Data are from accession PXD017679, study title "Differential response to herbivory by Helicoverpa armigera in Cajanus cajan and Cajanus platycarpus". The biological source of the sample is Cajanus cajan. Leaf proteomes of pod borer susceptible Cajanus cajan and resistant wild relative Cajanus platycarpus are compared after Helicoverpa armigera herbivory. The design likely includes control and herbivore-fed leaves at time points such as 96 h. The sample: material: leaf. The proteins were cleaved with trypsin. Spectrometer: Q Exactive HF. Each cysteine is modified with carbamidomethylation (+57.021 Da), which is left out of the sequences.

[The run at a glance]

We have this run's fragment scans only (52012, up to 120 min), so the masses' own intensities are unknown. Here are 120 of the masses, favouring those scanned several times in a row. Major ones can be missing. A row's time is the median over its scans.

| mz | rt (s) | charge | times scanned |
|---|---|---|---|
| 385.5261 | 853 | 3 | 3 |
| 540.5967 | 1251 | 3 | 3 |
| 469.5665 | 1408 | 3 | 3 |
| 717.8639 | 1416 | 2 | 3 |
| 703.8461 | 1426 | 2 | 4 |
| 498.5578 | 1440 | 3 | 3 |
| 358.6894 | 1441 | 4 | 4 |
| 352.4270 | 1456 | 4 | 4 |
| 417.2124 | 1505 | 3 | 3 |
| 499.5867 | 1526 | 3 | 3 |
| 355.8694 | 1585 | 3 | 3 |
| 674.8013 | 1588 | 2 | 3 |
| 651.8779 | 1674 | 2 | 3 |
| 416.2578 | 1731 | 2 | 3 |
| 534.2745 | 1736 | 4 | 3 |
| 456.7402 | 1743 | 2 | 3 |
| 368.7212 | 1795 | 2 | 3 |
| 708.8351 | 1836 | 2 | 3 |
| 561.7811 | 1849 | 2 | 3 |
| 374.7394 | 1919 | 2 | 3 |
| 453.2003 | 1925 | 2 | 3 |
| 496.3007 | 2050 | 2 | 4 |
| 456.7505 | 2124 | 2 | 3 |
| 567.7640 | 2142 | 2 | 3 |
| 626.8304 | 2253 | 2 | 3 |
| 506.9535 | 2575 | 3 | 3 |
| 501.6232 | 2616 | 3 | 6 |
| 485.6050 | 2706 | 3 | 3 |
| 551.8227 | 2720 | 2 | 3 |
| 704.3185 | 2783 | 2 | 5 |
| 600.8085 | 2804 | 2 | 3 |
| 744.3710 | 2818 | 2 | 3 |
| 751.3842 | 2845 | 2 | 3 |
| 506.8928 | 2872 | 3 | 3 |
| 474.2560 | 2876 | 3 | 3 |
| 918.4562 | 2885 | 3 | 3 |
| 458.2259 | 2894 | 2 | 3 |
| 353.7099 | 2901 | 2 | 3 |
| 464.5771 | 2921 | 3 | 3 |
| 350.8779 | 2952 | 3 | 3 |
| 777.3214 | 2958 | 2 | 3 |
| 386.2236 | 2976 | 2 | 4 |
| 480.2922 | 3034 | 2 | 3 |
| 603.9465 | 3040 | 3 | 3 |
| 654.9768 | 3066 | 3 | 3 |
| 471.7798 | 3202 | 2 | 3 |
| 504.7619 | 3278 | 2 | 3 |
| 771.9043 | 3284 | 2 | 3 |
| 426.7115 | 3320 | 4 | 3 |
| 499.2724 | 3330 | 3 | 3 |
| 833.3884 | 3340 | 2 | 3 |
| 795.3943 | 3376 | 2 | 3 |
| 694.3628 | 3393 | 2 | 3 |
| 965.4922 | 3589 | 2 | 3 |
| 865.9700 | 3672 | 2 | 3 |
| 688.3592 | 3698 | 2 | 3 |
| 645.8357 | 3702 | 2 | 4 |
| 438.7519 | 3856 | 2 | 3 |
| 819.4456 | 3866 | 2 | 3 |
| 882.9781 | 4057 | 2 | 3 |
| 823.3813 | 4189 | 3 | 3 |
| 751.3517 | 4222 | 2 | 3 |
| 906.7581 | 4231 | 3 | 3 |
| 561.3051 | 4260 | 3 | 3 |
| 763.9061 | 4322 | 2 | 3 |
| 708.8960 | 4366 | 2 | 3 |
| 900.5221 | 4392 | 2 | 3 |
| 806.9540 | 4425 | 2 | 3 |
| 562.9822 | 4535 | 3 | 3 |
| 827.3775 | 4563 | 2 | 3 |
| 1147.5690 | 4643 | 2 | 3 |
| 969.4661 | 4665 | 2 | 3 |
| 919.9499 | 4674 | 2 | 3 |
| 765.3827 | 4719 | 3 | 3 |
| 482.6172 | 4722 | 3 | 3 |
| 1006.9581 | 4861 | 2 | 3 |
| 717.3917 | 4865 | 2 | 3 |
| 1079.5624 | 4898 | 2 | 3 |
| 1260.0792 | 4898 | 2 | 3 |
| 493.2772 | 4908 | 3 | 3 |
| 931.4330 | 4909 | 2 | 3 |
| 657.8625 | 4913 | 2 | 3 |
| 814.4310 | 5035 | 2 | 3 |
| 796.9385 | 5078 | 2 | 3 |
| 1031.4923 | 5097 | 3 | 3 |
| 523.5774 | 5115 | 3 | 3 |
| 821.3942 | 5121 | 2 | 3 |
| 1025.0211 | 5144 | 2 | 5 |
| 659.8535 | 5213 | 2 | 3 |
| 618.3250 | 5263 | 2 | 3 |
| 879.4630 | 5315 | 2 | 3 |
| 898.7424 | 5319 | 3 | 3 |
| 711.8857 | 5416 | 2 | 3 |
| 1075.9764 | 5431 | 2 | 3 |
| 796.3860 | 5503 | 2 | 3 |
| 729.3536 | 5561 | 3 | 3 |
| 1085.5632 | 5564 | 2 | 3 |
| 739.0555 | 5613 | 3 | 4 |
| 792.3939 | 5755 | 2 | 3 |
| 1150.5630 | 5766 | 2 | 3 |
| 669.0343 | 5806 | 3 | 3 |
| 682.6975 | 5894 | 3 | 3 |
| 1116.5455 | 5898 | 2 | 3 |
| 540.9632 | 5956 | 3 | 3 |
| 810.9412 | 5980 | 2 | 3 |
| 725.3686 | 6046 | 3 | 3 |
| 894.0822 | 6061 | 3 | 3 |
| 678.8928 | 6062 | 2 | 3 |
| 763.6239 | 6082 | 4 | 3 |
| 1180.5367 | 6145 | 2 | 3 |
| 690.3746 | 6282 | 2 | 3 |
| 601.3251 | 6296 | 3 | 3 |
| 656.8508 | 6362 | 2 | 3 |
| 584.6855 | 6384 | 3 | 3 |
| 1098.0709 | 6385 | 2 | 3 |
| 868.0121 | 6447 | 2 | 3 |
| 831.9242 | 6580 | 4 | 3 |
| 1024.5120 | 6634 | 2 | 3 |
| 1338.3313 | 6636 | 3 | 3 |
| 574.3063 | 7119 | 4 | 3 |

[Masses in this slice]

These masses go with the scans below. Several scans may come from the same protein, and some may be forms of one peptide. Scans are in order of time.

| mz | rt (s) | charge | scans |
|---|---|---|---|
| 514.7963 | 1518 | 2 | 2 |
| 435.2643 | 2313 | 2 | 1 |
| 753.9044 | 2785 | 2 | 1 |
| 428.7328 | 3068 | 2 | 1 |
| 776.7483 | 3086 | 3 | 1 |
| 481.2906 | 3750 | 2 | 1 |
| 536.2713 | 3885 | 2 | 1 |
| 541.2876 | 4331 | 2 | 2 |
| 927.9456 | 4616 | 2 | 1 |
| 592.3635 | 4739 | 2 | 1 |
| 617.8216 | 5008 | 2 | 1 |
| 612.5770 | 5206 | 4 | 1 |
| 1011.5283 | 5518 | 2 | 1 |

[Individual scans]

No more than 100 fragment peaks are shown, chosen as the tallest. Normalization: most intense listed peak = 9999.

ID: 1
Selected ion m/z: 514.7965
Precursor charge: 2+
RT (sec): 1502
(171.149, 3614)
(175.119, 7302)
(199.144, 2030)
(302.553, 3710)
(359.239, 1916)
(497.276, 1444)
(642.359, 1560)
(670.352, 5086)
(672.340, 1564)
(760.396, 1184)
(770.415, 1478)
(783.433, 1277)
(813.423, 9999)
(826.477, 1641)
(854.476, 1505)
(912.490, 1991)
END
Assignments: 175.119 (y1 +R) | 359.239 (y3 +IA) | 199.144 (b2 +VV) | 670.352 (b6) | 783.433 (b7 +I) | 854.476 (b8 +A) | 813.423 (y7-NH3) | 912.490 (y8-NH3) | 171.149 (a2) | 642.359 (a6) | 826.477 (a8)
Top candidate: VVGREEIAR (fairly confident)
From: Glycosyltransferase (KK1_028154, A0A151S5H7)

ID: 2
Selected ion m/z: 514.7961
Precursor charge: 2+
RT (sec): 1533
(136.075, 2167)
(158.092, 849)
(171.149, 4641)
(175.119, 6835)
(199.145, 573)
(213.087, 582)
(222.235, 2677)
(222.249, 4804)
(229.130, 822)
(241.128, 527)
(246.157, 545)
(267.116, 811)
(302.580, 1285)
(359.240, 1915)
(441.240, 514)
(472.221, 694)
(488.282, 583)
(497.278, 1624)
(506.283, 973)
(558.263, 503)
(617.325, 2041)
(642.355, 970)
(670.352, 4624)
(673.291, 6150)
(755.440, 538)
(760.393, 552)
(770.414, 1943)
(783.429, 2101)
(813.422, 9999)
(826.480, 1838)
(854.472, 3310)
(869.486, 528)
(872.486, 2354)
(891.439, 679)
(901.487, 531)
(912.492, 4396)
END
The same precursor as scan 1. Recurring here: that scan's b2, b6, b7, b8, y1 and y3.
Assignments: 175.119 (y1 +R) | 246.157 (y2 +A) | 359.240 (y3 +I) | 488.282 (y4 +E) | 617.325 (y5 +E) | 199.145 (b2 +VV) | 670.352 (b6) | 783.429 (b7 +I) | 854.472 (b8 +A) | 158.092 (y1-NH3) | 229.130 (y2-NH3) | 813.422 (y7-NH3) | 912.492 (y8-NH3) | 171.149 (a2) | 642.355 (a6) | 755.440 (a7) | 826.480 (a8) | 506.283 (precursor-NH3 2+)
Top candidate: VVGREEIAR (confident)
From: Glycosyltransferase (KK1_028154, A0A151S5H7)

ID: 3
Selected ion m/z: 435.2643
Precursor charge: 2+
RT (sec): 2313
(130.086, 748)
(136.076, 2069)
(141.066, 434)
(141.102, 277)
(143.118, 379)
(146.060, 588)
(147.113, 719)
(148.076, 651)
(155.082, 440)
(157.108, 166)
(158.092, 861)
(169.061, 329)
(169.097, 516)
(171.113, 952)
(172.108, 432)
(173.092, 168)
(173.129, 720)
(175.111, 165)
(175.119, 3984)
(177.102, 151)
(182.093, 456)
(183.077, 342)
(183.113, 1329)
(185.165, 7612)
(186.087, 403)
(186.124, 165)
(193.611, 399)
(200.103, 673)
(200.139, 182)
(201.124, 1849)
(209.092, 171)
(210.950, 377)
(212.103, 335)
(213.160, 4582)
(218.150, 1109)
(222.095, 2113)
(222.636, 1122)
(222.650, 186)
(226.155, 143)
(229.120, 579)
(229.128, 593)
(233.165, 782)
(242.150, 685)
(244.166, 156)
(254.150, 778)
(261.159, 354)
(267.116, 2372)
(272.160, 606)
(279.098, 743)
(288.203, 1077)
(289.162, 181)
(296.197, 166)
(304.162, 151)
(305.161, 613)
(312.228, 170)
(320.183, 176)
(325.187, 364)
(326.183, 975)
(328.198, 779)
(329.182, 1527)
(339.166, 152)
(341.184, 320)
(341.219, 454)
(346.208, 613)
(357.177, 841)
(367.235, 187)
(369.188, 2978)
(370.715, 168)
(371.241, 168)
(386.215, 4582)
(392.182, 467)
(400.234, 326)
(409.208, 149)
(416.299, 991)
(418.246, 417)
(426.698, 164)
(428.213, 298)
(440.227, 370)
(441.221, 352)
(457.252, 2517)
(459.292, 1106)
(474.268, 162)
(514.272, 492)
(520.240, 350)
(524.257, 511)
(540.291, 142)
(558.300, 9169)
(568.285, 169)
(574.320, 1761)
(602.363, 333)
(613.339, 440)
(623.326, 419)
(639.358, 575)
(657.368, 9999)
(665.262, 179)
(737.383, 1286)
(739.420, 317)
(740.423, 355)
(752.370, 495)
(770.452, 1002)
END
Assignments: 175.119 (y1 +R) | 289.162 (y3 +GG) | 386.215 (y4 +P) | 193.611 (y4 2+) | 457.252 (y5 +A) | 229.128 (y5 2+) | 558.300 (y6 +T) | 657.368 (y7 +V) | 770.452 (y8 +L) | 213.160 (b2 +VL) | 312.228 (b3 +V) | 157.108 (y1-H2O) | 158.092 (y1-NH3) | 369.188 (y4-NH3) | 440.227 (y5-NH3) | 540.291 (y6-H2O) | 639.358 (y7-H2O) | 320.183 (y7-H2O 2+) | 185.165 (a2) | 141.102 (int AP-CO) | 155.082 (int PG) | 169.097 (int AP) | 173.092 (int TA) | 173.129 (int VT-CO) | 183.113 (int VT-H2O) | 201.124 (int VT) | 212.103 (int PGG)
Top candidate: VLVTAPGGR (confident)
From: Uncharacterized protein (KK1_009204, A0A151TSH8)
Probably mixed in: VATPAQAQEVHADLRK [z=4] - 147.113 (y1) | 171.113 (b2) | 272.160 (b3) | 416.299 (y3) | 602.363 (y5) | 739.420 (y6)

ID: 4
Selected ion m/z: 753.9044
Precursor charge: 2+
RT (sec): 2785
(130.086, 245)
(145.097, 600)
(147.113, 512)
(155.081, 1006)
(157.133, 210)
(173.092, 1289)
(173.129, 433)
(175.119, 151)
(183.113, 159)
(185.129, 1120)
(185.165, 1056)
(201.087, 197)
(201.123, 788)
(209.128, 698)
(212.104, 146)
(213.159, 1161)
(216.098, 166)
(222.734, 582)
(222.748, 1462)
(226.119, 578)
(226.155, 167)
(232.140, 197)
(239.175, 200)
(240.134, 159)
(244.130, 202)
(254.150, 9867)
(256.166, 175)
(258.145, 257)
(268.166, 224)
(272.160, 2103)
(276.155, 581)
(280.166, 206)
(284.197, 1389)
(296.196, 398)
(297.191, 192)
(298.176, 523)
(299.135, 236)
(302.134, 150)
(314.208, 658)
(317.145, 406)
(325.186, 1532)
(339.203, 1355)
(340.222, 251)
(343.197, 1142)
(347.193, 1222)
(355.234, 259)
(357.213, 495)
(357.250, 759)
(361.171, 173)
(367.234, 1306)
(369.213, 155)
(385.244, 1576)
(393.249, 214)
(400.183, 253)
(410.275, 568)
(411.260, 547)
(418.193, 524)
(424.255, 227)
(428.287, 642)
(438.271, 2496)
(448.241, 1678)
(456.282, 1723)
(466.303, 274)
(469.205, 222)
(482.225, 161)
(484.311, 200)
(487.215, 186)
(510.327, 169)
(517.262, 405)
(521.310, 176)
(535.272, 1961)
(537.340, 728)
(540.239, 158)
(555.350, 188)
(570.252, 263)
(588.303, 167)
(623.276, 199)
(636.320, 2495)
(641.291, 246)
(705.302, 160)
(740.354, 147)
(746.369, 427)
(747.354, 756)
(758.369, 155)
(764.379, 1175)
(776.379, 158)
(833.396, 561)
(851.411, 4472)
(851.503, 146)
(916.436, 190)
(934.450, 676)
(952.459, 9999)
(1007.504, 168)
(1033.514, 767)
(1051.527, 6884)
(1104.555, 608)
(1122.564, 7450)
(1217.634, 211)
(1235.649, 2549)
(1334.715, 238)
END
Assignments: 147.113 (y1 +K) | 276.155 (y2 +E) | 347.193 (y3 +A) | 448.241 (y4 +T) | 535.272 (y5 +S) | 636.320 (y6 +T) | 764.379 (y7 +Q) | 851.411 (y8 +S) | 952.459 (y9 +T) | 1051.527 (y10 +V) | 1122.564 (y11 +A) | 1235.649 (y12 +L) | 1334.715 (y13 +V) | 173.092 (b2 +AT) | 272.160 (b3 +V) | 385.244 (b4 +L) | 456.282 (b5 +A) | 555.350 (b6 +V) | 130.086 (y1-NH3) | 258.145 (y2-H2O) | 517.262 (y5-H2O) | 746.369 (y7-H2O) | 747.354 (y7-NH3) | 833.396 (y8-H2O) | 934.450 (y9-H2O) | 1033.514 (y10-H2O) | 1104.555 (y11-H2O) | 1217.634 (y12-H2O) | 155.081 (b2-H2O) | 254.150 (b3-H2O) | 367.234 (b4-H2O) | 438.271 (b5-H2O) | 537.340 (b6-H2O) | 145.097 (a2) | 357.250 (a4) | 428.287 (a5) | 157.133 (int LA-CO) | 173.129 (int TV-CO) | 183.113 (int TV-H2O) | 185.129 (int LA) | 185.165 (int VL-CO) | 201.087 (int AE) | 201.123 (int TV) | 213.159 (int VL) | 216.098 (int SQ) | 284.197 (int VLA) | 296.196 (int TVL-H2O) | 299.135 (int TSQ-H2O) | 302.134 (int TAE) | 314.208 (int TVL) | 317.145 (int TSQ) | 361.171 (int TSTA) | 418.193 (int TSQT)
Top candidate: ATVLAVTSQTSTAEK (confident)
From: Glycosyltransferase (KK1_028154, A0A151S5H7)

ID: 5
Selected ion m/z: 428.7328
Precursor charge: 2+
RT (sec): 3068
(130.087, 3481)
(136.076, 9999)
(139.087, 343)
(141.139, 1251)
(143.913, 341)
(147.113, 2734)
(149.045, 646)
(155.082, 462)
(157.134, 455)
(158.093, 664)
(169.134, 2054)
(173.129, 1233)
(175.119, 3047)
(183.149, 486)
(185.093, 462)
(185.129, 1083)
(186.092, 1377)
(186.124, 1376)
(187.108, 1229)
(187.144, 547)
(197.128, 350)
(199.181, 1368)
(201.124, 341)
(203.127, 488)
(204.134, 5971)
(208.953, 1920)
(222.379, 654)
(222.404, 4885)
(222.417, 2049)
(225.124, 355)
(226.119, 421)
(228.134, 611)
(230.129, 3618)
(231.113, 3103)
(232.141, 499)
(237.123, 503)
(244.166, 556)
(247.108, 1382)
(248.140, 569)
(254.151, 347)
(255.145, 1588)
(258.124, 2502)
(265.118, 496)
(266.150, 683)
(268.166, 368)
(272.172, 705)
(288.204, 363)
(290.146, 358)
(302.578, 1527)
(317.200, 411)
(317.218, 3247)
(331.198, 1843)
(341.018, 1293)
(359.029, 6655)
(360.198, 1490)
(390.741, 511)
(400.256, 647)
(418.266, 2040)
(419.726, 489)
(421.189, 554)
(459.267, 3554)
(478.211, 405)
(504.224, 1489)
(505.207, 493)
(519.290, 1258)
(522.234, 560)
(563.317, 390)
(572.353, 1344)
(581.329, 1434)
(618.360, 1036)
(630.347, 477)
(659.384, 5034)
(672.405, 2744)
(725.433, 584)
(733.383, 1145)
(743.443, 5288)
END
Assignments: 147.113 (y1 +K) | 204.134 (y2 +G) | 317.218 (y3 +L) | 418.266 (y4 +T) | 581.329 (y5 +Y) | 130.087 (y1-NH3) | 186.124 (y2-H2O) | 187.108 (y2-NH3) | 400.256 (y4-H2O) | 201.124 (y4-NH3 2+) | 563.317 (y5-H2O) | 258.124 (b2-H2O) | 421.189 (b3-H2O) | 522.234 (b4-H2O) | 248.140 (a2) | 419.726 (precursor-H2O 2+) | 136.076 (Y immonium)
Top candidate: QFYTLGK (fairly confident)
From: non-specific serine/threonine protein kinase (KK1_025952, A0A151SBS8)

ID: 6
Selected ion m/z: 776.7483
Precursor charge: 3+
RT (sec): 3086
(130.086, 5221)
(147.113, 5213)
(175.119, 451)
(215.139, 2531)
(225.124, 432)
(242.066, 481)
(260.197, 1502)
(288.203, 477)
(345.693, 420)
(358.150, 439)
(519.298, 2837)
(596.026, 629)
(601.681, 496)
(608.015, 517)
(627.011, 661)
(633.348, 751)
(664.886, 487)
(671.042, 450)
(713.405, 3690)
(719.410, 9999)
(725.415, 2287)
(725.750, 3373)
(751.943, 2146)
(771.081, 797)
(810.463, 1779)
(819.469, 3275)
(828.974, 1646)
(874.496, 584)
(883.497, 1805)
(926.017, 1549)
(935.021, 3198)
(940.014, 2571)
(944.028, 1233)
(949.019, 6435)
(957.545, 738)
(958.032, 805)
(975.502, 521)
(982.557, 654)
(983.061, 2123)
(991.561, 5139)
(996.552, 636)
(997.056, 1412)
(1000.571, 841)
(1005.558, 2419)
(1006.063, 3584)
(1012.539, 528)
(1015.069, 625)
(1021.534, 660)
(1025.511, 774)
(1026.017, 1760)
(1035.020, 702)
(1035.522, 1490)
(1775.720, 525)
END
Assignments: none
Top candidate: no peptide assigned

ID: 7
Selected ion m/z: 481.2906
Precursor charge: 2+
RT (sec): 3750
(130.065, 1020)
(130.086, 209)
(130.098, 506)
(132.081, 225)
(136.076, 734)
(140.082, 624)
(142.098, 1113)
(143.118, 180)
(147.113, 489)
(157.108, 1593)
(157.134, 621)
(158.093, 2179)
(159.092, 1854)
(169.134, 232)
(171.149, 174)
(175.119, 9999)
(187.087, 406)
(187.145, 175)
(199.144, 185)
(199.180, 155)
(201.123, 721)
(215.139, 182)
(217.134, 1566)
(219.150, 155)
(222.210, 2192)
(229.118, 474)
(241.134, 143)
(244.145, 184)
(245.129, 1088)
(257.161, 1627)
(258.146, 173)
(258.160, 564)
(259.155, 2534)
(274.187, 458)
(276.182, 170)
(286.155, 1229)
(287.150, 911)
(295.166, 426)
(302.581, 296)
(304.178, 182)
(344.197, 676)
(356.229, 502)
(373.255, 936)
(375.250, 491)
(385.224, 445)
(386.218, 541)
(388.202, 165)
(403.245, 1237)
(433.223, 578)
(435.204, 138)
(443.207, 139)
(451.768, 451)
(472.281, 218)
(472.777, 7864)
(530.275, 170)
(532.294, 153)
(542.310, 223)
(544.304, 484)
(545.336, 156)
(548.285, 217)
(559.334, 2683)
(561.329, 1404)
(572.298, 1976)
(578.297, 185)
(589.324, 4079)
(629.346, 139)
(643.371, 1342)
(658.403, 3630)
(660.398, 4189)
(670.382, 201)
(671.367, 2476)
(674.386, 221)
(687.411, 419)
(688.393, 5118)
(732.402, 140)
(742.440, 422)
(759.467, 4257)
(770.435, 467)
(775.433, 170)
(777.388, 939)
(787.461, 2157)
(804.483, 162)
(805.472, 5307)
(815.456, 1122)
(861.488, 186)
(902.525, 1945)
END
Assignments: 175.119 (y1 +R) | 274.187 (y2 +V) | 373.255 (y3 +V) | 559.334 (y4 +W) | 658.403 (y5 +V) | 805.472 (y6 +F) | 304.178 (b2 +RF) | 403.245 (b3 +V) | 589.324 (b4 +W) | 295.166 (b4 2+) | 688.393 (b5 +V) | 787.461 (b6 +V) | 157.108 (y1-H2O) | 158.093 (y1-NH3) | 257.161 (y2-NH3) | 356.229 (y3-NH3) | 542.310 (y4-NH3) | 287.150 (b2-NH3) | 386.218 (b3-NH3) | 572.298 (b4-NH3) | 670.382 (b5-H2O) | 671.367 (b5-NH3) | 770.435 (b6-NH3) | 385.224 (b6-H2O 2+) | 276.182 (a2) | 375.250 (a3) | 561.329 (a4) | 660.398 (a5) | 759.467 (a6) | 472.281 (precursor-H2O 2+) | 472.777 (precursor-NH3 2+) | 171.149 (int VV-CO) | 199.144 (int VV) | 258.160 (int VW-CO) | 286.155 (int VW) | 433.223 (int FVW) | 532.294 (int FVWV) | 159.092 (W immonium)
Top candidate: RFVWVVR (confident)
From: Glycosyltransferase (KK1_028154, A0A151S5H7)

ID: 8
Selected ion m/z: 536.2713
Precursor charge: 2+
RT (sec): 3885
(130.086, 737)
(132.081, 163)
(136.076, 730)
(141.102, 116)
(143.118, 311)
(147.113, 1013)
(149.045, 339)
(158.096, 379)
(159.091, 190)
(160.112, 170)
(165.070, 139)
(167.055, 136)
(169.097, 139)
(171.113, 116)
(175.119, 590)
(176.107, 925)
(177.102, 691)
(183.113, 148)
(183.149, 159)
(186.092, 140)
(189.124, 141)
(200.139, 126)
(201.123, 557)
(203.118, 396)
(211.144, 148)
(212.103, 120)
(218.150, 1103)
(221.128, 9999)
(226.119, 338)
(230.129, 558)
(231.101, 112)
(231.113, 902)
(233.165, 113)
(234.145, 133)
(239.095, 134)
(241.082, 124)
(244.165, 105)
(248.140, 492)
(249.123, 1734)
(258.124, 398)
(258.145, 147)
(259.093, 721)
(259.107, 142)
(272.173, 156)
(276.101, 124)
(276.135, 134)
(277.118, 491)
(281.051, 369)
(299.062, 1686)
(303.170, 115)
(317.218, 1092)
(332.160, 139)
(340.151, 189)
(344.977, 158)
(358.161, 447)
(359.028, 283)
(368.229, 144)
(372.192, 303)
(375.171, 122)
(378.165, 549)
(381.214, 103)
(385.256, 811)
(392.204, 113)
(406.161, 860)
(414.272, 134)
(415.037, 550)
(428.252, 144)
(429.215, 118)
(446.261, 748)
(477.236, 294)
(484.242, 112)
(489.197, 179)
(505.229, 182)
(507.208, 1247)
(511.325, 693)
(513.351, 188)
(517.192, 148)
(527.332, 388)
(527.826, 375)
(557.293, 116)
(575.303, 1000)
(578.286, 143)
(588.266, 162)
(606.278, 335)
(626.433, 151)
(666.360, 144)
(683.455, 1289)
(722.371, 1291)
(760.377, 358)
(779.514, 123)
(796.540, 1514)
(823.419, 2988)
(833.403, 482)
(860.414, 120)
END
Assignments: 147.113 (y1 +K) | 218.150 (y2 +A) | 317.218 (y3 +V) | 446.261 (y4 +E) | 575.303 (y5 +E) | 722.371 (y6 +F) | 823.419 (y7 +T) | 249.123 (b2 +TF) | 130.086 (y1-NH3) | 200.139 (y2-H2O) | 201.123 (y2-NH3) | 428.252 (y4-H2O) | 557.293 (y5-H2O) | 477.236 (y8-NH3 2+) | 231.113 (b2-H2O) | 332.160 (b3-H2O) | 221.128 (a2) | 143.118 (int VA-CO) | 171.113 (int VA) | 241.082 (int EE-H2O) | 259.093 (int EE) | 259.107 (int FE-H2O) | 277.118 (int FE) | 340.151 (int EEV-H2O) | 358.161 (int EEV) | 378.165 (int TFE) | 406.161 (int FEE) | 505.229 (int FEEV) | 507.208 (int TFEE)
Top candidate: TFTFEEVAK (confident)
From: Cytochrome b5 (KK1_014582, A0A151SWJ2)

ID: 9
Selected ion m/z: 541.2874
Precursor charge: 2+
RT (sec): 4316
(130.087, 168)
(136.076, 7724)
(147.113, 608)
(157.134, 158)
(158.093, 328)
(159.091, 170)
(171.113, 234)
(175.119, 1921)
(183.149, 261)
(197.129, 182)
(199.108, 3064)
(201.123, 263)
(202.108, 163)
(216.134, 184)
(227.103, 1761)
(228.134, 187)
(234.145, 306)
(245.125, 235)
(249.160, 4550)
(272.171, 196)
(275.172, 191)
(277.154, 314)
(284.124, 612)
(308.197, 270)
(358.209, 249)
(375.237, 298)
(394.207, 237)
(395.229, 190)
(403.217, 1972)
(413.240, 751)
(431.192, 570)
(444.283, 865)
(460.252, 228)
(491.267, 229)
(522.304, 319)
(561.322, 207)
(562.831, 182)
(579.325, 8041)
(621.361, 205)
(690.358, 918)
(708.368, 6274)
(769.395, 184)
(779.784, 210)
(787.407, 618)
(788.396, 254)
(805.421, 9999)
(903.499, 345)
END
Assignments: 175.119 (y1 +R) | 375.237 (y3 +LS) | 522.304 (y4 +F) | 579.325 (y5 +G) | 708.368 (y6 +E) | 805.421 (y7 +P) | 403.217 (y7 2+) | 277.154 (b2 +YL) | 158.093 (y1-NH3) | 245.125 (y2-NH3) | 358.209 (y3-NH3) | 690.358 (y6-H2O) | 787.407 (y7-H2O) | 788.396 (y7-NH3) | 394.207 (y7-H2O 2+) | 249.160 (a2) | 199.108 (int PE-CO) | 201.123 (int LS) | 227.103 (int PE) | 284.124 (int PEG) | 431.192 (int PEGF) | 136.076 (Y immonium)
Top candidate: YLPEGFLSR (confident)
From: Glycosyltransferase (KK1_028154, A0A151S5H7)

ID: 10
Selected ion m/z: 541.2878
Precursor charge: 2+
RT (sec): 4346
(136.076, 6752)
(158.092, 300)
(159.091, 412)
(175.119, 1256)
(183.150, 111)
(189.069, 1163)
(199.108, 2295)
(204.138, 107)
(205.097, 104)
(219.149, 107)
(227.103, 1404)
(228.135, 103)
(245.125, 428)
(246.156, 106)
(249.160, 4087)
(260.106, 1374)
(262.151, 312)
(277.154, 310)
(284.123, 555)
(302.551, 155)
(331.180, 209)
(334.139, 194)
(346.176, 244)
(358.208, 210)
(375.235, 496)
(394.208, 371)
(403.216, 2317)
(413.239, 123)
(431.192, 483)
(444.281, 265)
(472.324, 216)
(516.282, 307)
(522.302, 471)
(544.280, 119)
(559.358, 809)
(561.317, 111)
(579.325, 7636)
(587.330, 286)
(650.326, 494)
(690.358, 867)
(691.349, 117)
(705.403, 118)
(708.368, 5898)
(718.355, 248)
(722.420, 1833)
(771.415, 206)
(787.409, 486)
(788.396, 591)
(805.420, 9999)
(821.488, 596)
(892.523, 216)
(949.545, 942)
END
The same precursor as scan 9. The peaks in common include scan 9's b2, y1, y3, y4, y5, y6, y7 and y7 2+.
Assignments: 175.119 (y1 +R) | 262.151 (y2 +S) | 375.235 (y3 +L) | 522.302 (y4 +F) | 579.325 (y5 +G) | 708.368 (y6 +E) | 805.420 (y7 +P) | 403.216 (y7 2+) | 277.154 (b2 +YL) | 158.092 (y1-NH3) | 245.125 (y2-NH3) | 358.208 (y3-NH3) | 561.317 (y5-H2O) | 690.358 (y6-H2O) | 346.176 (y6-NH3 2+) | 787.409 (y7-H2O) | 788.396 (y7-NH3) | 394.208 (y7-H2O 2+) | 249.160 (a2) | 199.108 (int PE-CO) | 205.097 (int GF) | 227.103 (int PE) | 284.123 (int PEG) | 334.139 (int EGF) | 431.192 (int PEGF) | 544.280 (int PEGFL) | 136.076 (Y immonium)
Top candidate: YLPEGFLSR (confident)
From: Glycosyltransferase (KK1_028154, A0A151S5H7)

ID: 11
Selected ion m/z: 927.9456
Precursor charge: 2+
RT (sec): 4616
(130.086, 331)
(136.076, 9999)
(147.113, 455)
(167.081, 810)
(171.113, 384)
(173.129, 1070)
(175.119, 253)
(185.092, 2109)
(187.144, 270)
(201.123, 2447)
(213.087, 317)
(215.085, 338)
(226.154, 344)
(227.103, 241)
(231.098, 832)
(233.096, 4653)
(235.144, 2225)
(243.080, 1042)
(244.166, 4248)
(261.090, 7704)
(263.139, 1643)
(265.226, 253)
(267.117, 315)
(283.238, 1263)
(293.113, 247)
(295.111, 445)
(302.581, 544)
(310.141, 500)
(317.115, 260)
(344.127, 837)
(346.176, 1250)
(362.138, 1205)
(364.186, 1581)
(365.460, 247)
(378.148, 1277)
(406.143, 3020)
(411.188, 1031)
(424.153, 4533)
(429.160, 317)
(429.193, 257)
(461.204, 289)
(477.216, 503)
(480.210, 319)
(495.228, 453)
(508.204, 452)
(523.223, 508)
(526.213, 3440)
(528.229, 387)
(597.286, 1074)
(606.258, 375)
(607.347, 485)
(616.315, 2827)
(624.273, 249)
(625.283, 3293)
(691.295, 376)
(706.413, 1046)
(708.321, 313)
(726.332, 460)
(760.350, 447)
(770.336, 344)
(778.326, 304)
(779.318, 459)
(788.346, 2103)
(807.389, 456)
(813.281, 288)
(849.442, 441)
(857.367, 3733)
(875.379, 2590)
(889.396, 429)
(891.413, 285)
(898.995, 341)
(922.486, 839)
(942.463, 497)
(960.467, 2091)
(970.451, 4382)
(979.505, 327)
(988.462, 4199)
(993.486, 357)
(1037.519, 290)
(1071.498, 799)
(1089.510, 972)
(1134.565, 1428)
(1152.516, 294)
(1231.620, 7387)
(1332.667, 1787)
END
Assignments: 147.113 (y1 +K) | 244.166 (y2 +P) | 607.347 (y5 +YSI) | 706.413 (y6 +V) | 922.486 (y8 +TD) | 1037.519 (y9 +D) | 1134.565 (y10 +P) | 1231.620 (y11 +P) | 616.315 (y11 2+) | 1332.667 (y12 +T) | 261.090 (b2 +EM) | 424.153 (b3 +Y) | 523.223 (b4 +V) | 624.273 (b5 +T) | 130.086 (y1-NH3) | 226.154 (y2-H2O) | 243.080 (b2-H2O) | 406.143 (b3-H2O) | 606.258 (b5-H2O) | 233.096 (a2) | 495.228 (a4) | 173.129 (int VT-CO) | 185.092 (int PD-CO) | 201.123 (int VT) | 213.087 (int PD) | 235.144 (int YV-CO) | 263.139 (int YV) | 267.117 (int MY-CO) | 295.111 (int MY) | 310.141 (int PPD) | 346.176 (int YVT-H2O) | 364.186 (int YVT) | 411.188 (int TPPD) | 429.160 (int PDTD) | 526.213 (int PPDTD) | 528.229 (int PDTDV) | 625.283 (int PPDTDV) | 691.295 (int PDTDVY) | 136.076 (Y immonium)
Top candidate: EMYVTPPDTDVYSIPK (confident)
From: Uncharacterized protein (KK1_009204, A0A151TSH8)

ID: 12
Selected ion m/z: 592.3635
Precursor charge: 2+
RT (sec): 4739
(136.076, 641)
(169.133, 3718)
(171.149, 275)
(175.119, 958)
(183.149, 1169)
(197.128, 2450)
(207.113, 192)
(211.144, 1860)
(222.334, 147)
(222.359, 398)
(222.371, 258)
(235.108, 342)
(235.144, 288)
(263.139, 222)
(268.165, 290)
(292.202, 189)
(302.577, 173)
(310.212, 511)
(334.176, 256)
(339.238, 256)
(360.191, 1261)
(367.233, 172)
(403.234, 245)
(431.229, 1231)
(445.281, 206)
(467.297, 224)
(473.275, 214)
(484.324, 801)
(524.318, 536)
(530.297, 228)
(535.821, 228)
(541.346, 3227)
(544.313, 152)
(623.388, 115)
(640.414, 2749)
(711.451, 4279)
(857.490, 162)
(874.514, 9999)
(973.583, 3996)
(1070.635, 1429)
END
Assignments: 175.119 (y1 +R) | 484.324 (y4 +PLV) | 541.346 (y5 +G) | 640.414 (y6 +V) | 711.451 (y7 +A) | 874.514 (y8 +Y) | 973.583 (y9 +V) | 1070.635 (y10 +P) | 535.821 (y10 2+) | 211.144 (b2 +IP) | 310.212 (b3 +V) | 473.275 (b4 +Y) | 544.313 (b5 +A) | 467.297 (y4-NH3) | 524.318 (y5-NH3) | 623.388 (y6-NH3) | 857.490 (y8-NH3) | 292.202 (b3-H2O) | 183.149 (a2) | 445.281 (a4) | 169.133 (int PV-CO) | 197.128 (int PV) | 207.113 (int YA-CO) | 235.108 (int YA) | 235.144 (int VY-CO) | 263.139 (int VY) | 268.165 (int GPL) | 334.176 (int VYA) | 360.191 (int PVY) | 367.233 (int VGPL) | 431.229 (int PVYA) | 530.297 (int PVYAV) | 136.076 (Y immonium)
Top candidate: IPVYAVGPLVR (confident)
From: Glycosyltransferase (KK1_028154, A0A151S5H7)

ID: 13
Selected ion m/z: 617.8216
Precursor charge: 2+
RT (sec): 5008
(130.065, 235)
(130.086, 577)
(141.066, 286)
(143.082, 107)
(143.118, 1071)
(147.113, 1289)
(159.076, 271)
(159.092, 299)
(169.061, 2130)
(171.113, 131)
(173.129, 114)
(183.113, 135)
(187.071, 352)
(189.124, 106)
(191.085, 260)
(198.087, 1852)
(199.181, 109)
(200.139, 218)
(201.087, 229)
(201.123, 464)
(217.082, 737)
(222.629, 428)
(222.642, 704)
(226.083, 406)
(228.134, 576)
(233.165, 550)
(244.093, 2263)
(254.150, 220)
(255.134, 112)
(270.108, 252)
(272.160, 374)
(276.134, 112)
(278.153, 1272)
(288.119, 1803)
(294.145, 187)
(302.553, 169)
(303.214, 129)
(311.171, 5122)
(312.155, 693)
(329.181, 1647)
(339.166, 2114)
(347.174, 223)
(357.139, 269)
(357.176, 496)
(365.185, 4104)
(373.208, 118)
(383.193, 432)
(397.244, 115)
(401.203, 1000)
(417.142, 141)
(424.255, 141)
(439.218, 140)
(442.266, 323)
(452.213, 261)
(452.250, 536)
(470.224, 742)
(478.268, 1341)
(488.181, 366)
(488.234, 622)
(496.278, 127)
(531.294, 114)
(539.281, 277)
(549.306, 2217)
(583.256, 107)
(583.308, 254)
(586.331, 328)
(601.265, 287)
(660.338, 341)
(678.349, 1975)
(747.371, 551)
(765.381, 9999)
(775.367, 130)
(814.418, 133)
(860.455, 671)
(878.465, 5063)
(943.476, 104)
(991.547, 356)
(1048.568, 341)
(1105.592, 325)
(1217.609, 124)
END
Assignments: 147.113 (y1 +K) | 278.153 (y2 +M) | 365.185 (y3 +S) | 478.268 (y4 +L) | 549.306 (y5 +A) | 678.349 (y6 +E) | 765.381 (y7 +S) | 383.193 (y7 2+) | 878.465 (y8 +L) | 991.547 (y9 +L) | 496.278 (y9 2+) | 1048.568 (y10 +G) | 1105.592 (y11 +G) | 187.071 (b2 +EG) | 244.093 (b3 +G) | 357.176 (b4 +L) | 130.086 (y1-NH3) | 347.174 (y3-H2O) | 531.294 (y5-H2O) | 660.338 (y6-H2O) | 747.371 (y7-H2O) | 860.455 (y8-H2O) | 169.061 (b2-H2O) | 226.083 (b3-H2O) | 339.166 (b4-H2O) | 452.250 (b5-H2O) | 539.281 (b6-H2O) | 159.076 (a2) | 329.181 (a4) | 143.118 (int GL-CO) | 171.113 (int GL) | 173.129 (int LS-CO) | 183.113 (int LS-H2O) | 201.087 (int EA) | 201.123 (int LS) | 217.082 (int SE) | 228.134 (int GGL) | 254.150 (int ALS-H2O) | 270.108 (int SEA-H2O) | 272.160 (int ALS) | 288.119 (int SEA) | 401.203 (int LSEA)
Top candidate: EGGLLSEALSMK (confident)
From: Glycosyltransferase (KK1_028154, A0A151S5H7)

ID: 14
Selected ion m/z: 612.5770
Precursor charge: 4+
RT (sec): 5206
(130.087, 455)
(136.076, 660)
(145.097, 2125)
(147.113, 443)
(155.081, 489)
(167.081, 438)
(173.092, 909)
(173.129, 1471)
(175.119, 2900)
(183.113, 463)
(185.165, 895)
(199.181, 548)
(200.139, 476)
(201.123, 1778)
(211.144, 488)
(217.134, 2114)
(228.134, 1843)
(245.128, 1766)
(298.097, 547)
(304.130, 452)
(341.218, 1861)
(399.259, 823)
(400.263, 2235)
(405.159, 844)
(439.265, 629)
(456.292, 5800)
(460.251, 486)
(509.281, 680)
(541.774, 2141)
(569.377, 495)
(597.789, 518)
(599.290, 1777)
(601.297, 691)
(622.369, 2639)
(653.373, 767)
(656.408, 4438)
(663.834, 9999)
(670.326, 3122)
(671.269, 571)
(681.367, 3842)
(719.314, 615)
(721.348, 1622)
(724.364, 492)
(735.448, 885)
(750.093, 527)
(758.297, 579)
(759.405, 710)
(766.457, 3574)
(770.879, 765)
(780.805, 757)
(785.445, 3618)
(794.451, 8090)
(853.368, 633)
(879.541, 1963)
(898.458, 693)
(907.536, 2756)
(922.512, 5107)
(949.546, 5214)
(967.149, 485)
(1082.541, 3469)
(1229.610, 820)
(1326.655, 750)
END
Assignments: 175.119 (y1 +R) | 456.292 (y4 +PLA) | 569.377 (y5 +I) | 656.408 (y6 +S) | 785.445 (y7 +E) | 922.512 (y8 +H) | 1082.541 (y9 +C) | 541.774 (y9 2+) | 1229.610 (y10 +F) | 1326.655 (y11 +P) | 663.834 (y11 2+) | 721.348 (y12 2+ +D) | 770.879 (y13 2+ +V) | 173.092 (b2 +AT) | 681.367 (b7) | 794.451 (b8 +L) | 907.536 (b9 +I) | 439.265 (y4-NH3) | 155.081 (b2-H2O) | 145.097 (a2) | 653.373 (a7) | 766.457 (a8) | 879.541 (a9) | 173.129 (int SI-CO) | 183.113 (int SI-H2O) | 201.123 (int SI) | 211.144 (int IP) | 217.134 (int PF-CO) | 245.128 (int PF) | 298.097 (int CH) | 405.159 (int PFC) | 509.281 (int PRPSA) | 622.369 (int PRPSAL) | 758.297 (int PFCHES)
Top candidate: ATPRPSALIVDPFCHESIPLAR (confident)
From: Glycosyltransferase (KK1_028154, A0A151S5H7)

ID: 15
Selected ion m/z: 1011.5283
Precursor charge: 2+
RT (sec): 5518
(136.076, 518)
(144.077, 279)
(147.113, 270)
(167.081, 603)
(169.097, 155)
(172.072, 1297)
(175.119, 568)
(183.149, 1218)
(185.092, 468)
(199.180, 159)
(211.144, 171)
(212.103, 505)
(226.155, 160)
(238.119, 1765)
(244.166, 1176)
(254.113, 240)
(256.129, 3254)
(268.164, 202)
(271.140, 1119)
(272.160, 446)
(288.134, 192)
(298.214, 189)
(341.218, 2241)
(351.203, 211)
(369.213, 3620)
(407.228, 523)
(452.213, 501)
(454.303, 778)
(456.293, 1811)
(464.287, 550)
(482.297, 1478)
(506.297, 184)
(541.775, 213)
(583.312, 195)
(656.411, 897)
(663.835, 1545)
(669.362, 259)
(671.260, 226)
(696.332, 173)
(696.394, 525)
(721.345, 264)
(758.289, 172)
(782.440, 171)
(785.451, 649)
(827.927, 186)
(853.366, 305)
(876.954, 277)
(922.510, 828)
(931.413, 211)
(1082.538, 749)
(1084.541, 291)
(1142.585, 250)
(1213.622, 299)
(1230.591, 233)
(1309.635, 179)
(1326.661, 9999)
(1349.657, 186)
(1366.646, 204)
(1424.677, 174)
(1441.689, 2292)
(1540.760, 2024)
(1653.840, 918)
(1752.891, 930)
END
Against scan 14, the neutral mass is about 425.24 Da lighter. Shared peaks include scan 14's y6, y7, y8, y9, y9 2+, y11, y11 2+ and y12 2+. Shifted by that mass: that scan's b7 to 256.129 (b3 here), b8 to 369.213 (b4 here), b9 to 482.297 (b5 here).
Assignments: 175.119 (y1 +R) | 456.293 (y4 +PLA) | 656.411 (y6 +SI) | 785.451 (y7 +E) | 922.510 (y8 +H) | 1082.538 (y9 +C) | 541.775 (y9 2+) | 1326.661 (y11 +PF) | 663.835 (y11 2+) | 1441.689 (y12 +D) | 721.345 (y12 2+) | 1540.760 (y13 +V) | 1653.840 (y14 +I) | 185.092 (b2 +PS) | 256.129 (b3 +A) | 369.213 (b4 +L) | 482.297 (b5 +I) | 696.394 (b7 +VD) | 1366.646 (b12) | 1309.635 (y11-NH3) | 167.081 (b2-H2O) | 238.119 (b3-H2O) | 351.203 (b4-H2O) | 464.287 (b5-H2O) | 341.218 (a4) | 454.303 (a5) | 183.149 (int IP-CO) | 211.144 (int IP) | 272.160 (int SAL) | 298.214 (int ALI) | 671.260 (int PFCHE) | 758.289 (int PFCHES)
Top candidate: PSALIVDPFCHESIPLAR (confident)
From: Glycosyltransferase (KK1_028154, A0A151S5H7)

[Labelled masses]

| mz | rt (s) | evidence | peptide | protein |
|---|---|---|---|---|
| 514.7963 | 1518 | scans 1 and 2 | VVGREEIAR | Glycosyltransferase (A0A151S5H7) |
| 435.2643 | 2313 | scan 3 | VLVTAPGGR | Uncharacterized protein (A0A151TSH8) |
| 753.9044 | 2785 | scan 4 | ATVLAVTSQTSTAEK | Glycosyltransferase (A0A151S5H7) |
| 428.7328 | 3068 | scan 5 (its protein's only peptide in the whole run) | QFYTLGK | non-specific serine/threonine protein kinase (A0A151SBS8) (rests on one peptide) |
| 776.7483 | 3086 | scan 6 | not assigned | - |
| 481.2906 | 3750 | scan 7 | RFVWVVR | Glycosyltransferase (A0A151S5H7) |
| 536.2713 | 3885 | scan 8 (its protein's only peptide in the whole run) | TFTFEEVAK | Cytochrome b5 (A0A151SWJ2) (rests on one peptide) |
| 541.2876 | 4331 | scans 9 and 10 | YLPEGFLSR | Glycosyltransferase (A0A151S5H7) |
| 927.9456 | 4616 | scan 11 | EMYVTPPDTDVYSIPK | Uncharacterized protein (A0A151TSH8) |
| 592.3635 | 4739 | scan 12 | IPVYAVGPLVR | Glycosyltransferase (A0A151S5H7) |
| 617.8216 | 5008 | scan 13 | EGGLLSEALSMK | Glycosyltransferase (A0A151S5H7) |
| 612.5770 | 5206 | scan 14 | ATPRPSALIVDPFCHESIPLAR | Glycosyltransferase (A0A151S5H7) |
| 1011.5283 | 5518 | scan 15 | PSALIVDPFCHESIPLAR | Glycosyltransferase (A0A151S5H7) |

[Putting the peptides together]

- Scans 1, 2, 4, 7, 9, 10, 12, 13, 14 and 15: 8 peptides of Glycosyltransferase (KK1_028154, A0A151S5H7). These scans cover residues 38-52, 106-127, 227-249, 303-309, 334-342 and 421-429 of its 480 residues.
- Scans 3 and 11: 2 peptides of Uncharacterized protein (KK1_009204, A0A151TSH8). These scans cover residues 83-98 and 180-188 of its 249 residues.